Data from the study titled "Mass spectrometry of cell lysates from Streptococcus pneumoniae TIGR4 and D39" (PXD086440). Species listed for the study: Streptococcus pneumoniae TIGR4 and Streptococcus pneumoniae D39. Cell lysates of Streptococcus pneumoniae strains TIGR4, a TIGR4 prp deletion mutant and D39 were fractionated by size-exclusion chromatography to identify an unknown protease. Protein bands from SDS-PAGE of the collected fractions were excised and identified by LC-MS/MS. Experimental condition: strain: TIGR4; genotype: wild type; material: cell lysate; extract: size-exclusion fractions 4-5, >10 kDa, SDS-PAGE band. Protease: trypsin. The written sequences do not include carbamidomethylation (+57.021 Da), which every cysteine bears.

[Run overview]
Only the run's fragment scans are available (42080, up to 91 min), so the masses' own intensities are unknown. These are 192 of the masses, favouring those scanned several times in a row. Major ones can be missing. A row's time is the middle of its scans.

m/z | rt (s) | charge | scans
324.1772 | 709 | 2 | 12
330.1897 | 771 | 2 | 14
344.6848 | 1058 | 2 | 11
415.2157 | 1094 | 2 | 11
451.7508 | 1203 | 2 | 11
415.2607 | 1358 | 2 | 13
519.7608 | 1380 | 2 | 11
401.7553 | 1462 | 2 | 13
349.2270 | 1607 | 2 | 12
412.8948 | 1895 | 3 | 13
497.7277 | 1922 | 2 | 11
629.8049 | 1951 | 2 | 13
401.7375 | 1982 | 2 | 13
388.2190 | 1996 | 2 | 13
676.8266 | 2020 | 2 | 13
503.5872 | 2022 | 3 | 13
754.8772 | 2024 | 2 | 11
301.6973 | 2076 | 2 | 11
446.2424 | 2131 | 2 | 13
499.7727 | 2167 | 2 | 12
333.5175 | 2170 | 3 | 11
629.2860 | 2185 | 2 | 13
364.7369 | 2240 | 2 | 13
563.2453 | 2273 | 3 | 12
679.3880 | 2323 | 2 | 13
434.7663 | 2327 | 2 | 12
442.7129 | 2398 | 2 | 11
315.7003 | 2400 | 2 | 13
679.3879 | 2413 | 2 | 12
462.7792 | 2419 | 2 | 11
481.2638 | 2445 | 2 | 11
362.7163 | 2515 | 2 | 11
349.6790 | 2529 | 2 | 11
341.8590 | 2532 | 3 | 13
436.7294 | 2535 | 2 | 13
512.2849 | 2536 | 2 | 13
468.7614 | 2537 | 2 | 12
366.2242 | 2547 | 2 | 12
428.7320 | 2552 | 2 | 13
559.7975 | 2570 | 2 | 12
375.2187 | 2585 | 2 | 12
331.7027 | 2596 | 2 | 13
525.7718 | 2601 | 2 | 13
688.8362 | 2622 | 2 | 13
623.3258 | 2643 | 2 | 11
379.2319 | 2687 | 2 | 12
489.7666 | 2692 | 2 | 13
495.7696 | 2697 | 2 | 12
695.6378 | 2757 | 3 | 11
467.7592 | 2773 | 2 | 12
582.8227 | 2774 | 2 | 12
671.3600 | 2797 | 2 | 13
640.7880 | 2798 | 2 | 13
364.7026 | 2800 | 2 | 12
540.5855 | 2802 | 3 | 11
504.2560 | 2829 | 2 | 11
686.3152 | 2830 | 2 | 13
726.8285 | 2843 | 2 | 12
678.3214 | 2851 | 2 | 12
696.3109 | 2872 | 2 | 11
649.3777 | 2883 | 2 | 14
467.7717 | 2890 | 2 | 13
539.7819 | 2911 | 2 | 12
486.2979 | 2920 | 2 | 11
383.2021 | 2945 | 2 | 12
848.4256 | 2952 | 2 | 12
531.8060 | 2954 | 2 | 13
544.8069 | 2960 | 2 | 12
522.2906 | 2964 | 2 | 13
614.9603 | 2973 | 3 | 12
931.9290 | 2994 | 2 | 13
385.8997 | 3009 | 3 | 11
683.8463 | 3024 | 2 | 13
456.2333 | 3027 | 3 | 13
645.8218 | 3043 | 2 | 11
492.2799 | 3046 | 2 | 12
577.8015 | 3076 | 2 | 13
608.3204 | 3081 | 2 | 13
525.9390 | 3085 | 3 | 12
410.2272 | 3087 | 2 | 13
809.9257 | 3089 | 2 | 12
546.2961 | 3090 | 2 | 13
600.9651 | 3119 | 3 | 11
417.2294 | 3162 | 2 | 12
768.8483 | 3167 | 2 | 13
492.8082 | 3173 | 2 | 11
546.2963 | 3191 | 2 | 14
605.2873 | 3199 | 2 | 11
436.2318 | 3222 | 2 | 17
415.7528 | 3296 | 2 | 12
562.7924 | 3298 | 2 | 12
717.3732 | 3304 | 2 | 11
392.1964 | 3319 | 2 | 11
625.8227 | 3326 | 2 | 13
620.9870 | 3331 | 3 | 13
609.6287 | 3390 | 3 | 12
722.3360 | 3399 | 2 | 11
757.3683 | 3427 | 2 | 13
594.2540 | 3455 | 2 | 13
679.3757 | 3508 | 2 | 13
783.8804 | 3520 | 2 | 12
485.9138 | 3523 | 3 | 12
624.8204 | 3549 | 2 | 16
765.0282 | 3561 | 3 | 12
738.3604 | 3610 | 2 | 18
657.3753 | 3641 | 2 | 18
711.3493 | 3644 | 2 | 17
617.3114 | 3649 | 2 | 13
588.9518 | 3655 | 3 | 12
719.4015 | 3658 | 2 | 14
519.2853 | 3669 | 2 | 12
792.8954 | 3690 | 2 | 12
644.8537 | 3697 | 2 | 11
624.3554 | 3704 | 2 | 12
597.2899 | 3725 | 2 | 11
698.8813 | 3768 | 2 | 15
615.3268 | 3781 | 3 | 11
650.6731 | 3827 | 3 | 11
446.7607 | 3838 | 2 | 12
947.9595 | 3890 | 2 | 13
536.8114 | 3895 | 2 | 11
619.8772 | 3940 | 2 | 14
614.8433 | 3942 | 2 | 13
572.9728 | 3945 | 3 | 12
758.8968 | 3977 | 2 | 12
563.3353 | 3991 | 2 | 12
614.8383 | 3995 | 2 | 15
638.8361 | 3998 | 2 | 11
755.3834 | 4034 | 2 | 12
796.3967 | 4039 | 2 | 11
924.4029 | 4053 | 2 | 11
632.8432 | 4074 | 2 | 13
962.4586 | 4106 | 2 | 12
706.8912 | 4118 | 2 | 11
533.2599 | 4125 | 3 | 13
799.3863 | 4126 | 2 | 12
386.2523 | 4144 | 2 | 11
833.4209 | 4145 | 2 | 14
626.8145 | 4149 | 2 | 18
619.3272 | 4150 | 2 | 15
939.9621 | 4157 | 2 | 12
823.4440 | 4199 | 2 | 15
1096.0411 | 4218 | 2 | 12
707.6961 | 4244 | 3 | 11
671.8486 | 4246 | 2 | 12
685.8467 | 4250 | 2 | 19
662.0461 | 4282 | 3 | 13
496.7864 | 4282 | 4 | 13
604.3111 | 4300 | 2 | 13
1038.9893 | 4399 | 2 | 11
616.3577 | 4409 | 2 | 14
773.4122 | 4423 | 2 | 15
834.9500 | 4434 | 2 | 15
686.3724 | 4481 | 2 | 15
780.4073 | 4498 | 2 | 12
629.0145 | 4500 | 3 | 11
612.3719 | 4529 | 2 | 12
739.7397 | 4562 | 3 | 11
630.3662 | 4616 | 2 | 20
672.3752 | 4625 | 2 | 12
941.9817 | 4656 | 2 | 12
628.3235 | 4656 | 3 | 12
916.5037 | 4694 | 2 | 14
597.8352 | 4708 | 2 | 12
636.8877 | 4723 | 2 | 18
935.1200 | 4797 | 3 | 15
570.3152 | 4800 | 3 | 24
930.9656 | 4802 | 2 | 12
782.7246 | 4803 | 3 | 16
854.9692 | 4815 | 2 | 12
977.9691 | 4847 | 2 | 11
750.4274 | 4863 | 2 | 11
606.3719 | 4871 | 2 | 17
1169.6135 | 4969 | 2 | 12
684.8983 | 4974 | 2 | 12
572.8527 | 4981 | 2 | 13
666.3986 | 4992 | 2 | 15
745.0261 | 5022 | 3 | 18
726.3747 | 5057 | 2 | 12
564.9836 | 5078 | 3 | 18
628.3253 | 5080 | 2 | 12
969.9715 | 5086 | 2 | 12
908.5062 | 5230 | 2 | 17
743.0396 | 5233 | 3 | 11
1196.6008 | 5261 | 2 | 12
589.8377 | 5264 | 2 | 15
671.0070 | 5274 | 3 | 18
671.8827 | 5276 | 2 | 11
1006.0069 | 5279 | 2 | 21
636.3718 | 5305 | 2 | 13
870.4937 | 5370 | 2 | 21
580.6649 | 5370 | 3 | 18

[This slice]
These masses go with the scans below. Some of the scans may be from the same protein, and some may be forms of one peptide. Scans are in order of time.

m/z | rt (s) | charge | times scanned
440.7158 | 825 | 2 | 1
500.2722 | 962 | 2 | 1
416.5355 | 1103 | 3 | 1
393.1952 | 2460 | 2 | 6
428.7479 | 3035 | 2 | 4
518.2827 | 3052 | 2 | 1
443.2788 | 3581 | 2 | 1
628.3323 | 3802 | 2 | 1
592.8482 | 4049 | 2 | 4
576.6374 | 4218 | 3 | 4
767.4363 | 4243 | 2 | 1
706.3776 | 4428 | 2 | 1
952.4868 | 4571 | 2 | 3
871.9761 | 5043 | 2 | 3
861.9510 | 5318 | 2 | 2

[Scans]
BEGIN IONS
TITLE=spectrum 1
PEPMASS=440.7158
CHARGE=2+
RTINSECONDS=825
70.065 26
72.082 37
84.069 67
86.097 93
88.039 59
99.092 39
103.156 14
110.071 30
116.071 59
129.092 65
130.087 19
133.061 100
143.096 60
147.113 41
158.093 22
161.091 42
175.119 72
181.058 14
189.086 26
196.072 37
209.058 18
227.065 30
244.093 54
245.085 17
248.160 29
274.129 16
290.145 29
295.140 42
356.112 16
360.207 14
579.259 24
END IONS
Best candidate: STISDETK
ID confidence: 98%
What each peak is: {"Imm-L/I": 86.097, "Imm-D": 88.039, "y1-17": 130.087, "y1": 147.113, "a2": 161.091, "b2": 189.086, "y2": 248.160, "y5": 579.259}

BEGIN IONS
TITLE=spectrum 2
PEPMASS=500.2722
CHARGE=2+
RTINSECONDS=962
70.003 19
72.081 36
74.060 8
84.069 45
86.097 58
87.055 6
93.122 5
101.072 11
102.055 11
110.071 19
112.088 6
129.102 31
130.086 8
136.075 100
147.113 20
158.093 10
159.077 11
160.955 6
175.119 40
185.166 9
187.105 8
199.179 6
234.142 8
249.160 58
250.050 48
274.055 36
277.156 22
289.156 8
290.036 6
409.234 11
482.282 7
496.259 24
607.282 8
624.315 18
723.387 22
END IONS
Best candidate: YLVQSPHR
ID confidence: 99%
What each peak is: {"Imm-V": 72.081, "Imm-L/I": 86.097, "Imm-Q": 101.072, "Imm-H": 110.071, "Imm-R-17": 112.088, "Imm-Y": 136.075, "y1-17": 158.093, "y1": 175.119, "a2": 249.160, "b2": 277.156, "y3": 409.234, "y4": 496.259, "y5": 624.315, "y6": 723.387}

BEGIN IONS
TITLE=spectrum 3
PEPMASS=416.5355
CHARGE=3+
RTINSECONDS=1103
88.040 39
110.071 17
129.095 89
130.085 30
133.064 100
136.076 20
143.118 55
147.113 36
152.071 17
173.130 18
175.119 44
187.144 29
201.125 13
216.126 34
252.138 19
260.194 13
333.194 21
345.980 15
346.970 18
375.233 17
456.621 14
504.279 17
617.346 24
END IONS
Best candidate: unassigned

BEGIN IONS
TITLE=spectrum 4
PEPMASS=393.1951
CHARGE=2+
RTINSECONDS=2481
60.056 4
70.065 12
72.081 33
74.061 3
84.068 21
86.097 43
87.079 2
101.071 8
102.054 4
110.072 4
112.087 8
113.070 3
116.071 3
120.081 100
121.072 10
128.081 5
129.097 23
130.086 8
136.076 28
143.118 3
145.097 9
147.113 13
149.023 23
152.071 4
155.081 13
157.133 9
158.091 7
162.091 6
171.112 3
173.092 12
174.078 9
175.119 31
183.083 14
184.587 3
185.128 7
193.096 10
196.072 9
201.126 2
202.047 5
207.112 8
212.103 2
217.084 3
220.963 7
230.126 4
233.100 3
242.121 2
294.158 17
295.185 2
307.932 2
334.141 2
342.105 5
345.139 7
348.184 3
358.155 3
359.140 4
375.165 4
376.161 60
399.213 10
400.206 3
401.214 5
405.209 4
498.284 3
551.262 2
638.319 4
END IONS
Best candidate: unknown

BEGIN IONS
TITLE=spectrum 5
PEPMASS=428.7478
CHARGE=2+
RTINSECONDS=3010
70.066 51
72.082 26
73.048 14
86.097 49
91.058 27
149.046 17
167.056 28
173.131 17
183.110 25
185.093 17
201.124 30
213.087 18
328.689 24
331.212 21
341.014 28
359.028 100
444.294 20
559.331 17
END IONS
Best candidate: LSPDLVGR
ID confidence: 90%
What each peak is: {"Imm-P": 70.066, "Imm-V": 72.082, "Imm-L/I": 86.097, "a2": 173.131, "b2-18": 183.110, "internal SP": 185.093, "b2": 201.124, "internal PD": 213.087, "y6^2": 328.689, "y3": 331.212, "y4": 444.294}

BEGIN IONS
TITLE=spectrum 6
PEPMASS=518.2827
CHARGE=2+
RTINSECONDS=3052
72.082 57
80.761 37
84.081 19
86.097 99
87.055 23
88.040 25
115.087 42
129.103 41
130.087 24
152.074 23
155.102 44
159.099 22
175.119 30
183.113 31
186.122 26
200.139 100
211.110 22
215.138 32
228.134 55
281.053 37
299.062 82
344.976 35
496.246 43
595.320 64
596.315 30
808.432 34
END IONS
Best candidate: NLNVVYASR
ID confidence: 99%
What each peak is: {"Imm-V": 72.082, "Imm-L/I": 86.097, "a1": 87.055, "y1": 175.119, "a2": 200.139, "b2-17": 211.110, "b2": 228.134, "y5": 595.320, "y7": 808.432}

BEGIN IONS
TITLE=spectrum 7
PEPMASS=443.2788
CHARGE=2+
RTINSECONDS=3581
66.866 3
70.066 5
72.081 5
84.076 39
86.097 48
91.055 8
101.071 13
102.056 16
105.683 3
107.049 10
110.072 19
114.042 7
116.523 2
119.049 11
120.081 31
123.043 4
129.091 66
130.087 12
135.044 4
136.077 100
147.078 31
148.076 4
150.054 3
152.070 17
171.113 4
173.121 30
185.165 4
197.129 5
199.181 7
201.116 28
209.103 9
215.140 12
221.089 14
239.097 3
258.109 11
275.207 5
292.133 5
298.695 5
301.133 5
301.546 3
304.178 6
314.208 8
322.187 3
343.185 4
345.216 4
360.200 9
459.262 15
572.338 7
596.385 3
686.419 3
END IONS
Best candidate: SLLIVGAGR
ID confidence: 90%
What each peak is: {"Imm-V": 72.081, "Imm-L/I": 86.097, "b3": 314.208, "y4": 360.200, "y5": 459.262}

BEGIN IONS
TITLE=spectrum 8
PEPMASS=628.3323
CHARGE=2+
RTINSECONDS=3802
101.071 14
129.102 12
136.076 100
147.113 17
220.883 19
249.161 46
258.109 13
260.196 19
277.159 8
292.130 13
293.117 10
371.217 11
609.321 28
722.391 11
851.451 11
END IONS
Best candidate: LYQELGYELK
ID confidence: 99%
What each peak is: {"Imm-Q": 101.071, "y1-18": 129.102, "Imm-Y": 136.076, "y1": 147.113, "a2": 249.161, "internal QE": 258.109, "y2": 260.196, "b2": 277.159, "internal YQ": 292.130, "y5": 609.321, "y7": 851.451}

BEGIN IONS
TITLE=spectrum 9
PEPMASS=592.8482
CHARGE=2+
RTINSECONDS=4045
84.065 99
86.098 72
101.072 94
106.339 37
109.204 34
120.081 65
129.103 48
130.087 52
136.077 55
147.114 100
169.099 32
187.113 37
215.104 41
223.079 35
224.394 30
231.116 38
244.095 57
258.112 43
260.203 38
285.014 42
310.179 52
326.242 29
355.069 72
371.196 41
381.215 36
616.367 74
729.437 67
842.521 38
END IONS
Best candidate: VDQLIEQVIK
ID confidence: 99%
What each peak is: {"Imm-L/I": 86.098, "Imm-Q": 101.072, "y1-18": 129.103, "y1-17": 130.087, "y1": 147.114, "b2": 215.104, "internal IEQ": 371.196, "y5": 616.367, "y6": 729.437, "y7": 842.521}

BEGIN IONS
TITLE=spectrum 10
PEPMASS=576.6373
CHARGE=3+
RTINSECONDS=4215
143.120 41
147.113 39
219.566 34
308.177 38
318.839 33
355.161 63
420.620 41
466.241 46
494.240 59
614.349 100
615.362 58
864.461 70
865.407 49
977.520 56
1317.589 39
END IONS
Best candidate: SGIADLGHLSYPEQLK
ID confidence: 90%
What each peak is: {"y1": 147.113, "internal PEQ": 355.161, "y5": 614.349, "b9": 864.461, "y8": 977.520}

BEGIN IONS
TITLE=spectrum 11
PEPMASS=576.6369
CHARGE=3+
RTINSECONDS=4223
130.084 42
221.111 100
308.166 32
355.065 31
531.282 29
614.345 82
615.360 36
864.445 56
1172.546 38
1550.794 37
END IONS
Best candidate: SGIADLGHLSYPEQLK
ID confidence: 60%
What each peak is: {"y1-17": 130.084, "y5": 614.345, "b9": 864.445}

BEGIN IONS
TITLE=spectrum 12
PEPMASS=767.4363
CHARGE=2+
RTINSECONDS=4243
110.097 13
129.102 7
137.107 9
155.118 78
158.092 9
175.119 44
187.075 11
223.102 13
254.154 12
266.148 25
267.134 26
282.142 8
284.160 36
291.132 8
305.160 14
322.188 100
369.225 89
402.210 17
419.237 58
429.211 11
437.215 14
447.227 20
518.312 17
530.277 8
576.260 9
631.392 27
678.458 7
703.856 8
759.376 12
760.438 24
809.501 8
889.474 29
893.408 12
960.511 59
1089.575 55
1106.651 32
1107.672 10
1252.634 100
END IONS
Best candidate: EGIQPTVILVDPPR
ID confidence: 90%
What each peak is: {"y1-17": 158.092, "y1": 175.119, "b2": 187.075, "b3-18": 282.142, "y3": 369.225, "y7": 809.501, "y10": 1106.651}

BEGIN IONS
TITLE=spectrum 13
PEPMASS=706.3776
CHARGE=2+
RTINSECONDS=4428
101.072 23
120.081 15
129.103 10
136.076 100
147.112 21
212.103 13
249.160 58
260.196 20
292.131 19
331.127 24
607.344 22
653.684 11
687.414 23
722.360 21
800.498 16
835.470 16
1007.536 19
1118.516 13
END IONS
Best candidate: LYQTAIDFAELK
ID confidence: 99%
What each peak is: {"Imm-Q": 101.072, "Imm-F": 120.081, "y1-18": 129.103, "Imm-Y": 136.076, "y1": 147.112, "a2": 249.160, "y2": 260.196, "y5": 607.344, "y6": 722.360, "y9": 1007.536}

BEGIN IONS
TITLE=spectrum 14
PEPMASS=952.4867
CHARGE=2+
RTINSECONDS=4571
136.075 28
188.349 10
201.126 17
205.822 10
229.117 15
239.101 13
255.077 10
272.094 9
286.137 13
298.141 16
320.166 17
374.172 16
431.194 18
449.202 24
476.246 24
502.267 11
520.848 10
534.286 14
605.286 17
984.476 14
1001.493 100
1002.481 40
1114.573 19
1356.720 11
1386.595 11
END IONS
Best candidate: EVYGVELIPEAVENSQK
ID confidence: 90%
What each peak is: {"Imm-Y": 136.075, "a2": 201.126, "b2": 229.117, "internal GVE": 286.137, "internal PEA": 298.141, "b3-18": 374.172, "b4-18": 431.194, "b4": 449.202, "y4": 476.246, "y5": 605.286, "y9-17": 984.476, "y9": 1001.493, "y10": 1114.573, "y12": 1356.720}

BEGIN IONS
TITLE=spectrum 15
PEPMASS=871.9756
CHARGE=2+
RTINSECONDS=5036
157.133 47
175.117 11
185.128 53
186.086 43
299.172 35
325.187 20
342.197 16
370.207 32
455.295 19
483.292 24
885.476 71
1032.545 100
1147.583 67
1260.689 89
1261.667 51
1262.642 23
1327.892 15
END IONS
Best candidate: AIANIIDFPNALSVER
ID confidence: 90%
What each peak is: {"a2": 157.133, "y1": 175.117, "b2": 185.128, "internal AN": 186.086, "internal IAN": 299.172, "b4": 370.207, "a5": 455.295, "b5": 483.292, "y8": 885.476, "y9": 1032.545, "y10": 1147.583}

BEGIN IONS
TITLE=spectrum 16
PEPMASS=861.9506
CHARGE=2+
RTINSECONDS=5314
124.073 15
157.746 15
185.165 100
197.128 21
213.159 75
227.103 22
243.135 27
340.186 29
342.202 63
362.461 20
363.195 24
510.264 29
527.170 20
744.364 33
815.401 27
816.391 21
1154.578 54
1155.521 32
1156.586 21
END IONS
Best candidate: VIEINPEIASFFSEK
ID confidence: 90%
What each peak is: {"a2": 185.165, "b2": 213.159, "internal PE": 227.103, "internal IE": 243.135, "internal PEI": 340.186, "b3": 342.202, "y3": 363.195, "y4": 510.264, "y6": 744.364, "y7": 815.401, "y10": 1154.578}

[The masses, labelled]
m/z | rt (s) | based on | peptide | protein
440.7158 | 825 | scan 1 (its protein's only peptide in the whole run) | STISDETK | malR (rests on one peptide)
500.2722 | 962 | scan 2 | YLVQSPHR | SP_1029 (or a close relative)
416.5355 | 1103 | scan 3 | unknown | -
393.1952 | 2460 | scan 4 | unknown | -
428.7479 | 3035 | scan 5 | LSPDLVGR | Uncharacterized protein (A0A0H2URC5)
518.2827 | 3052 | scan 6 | NLNVVYASR | Uncharacterized protein (A0A0H2URC5)
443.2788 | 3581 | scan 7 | SLLIVGAGR | Trk system potassium uptake protein TrkA (A0A0H2ZLN5)
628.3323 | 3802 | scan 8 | LYQELGYELK | SP_1029 (or a close relative)
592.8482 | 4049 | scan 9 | VDQLIEQVIK | SP_1029 (or a close relative)
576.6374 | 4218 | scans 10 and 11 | SGIADLGHLSYPEQLK | SP_1029 (or a close relative)
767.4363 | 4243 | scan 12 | EGIQPTVILVDPPR | SP_1029
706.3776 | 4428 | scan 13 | LYQTAIDFAELK | SP_1029 (or a close relative)
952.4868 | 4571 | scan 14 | EVYGVELIPEAVENSQK | SP_1029
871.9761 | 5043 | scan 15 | AIANIIDFPNALSVER | Trk system potassium uptake protein TrkA (A0A0H2ZLN5)
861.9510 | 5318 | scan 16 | VIEINPEIASFFSEK | Trk system potassium uptake protein TrkA (A0A0H2ZLN5)

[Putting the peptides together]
- Scans 2, 8, 9, 10, 12, 13 and 14: 7 peptides of Uncharacterized RNA methyltransferase SP_1029 (SP_1029, Q97R12). These scans cover residues 60-67, 78-93, 222-231, 292-303, 328-344, 371-384 and 419-428 of its 543 residues. 5 of the peptides could also come from a close relative. Scan 11 may belong here too.
- Scans 5 and 6: 2 peptides of Uncharacterized protein (SP_1793, A0A0H2URC5). These scans cover residues 31-38 and 61-69 of its 191 residues.
- Scans 7, 15 and 16: 3 peptides of Trk system potassium uptake protein TrkA (SPD_0430, A0A0H2ZLN5). These scans cover residues 129-144, 227-235 and 253-267 of its 449 residues.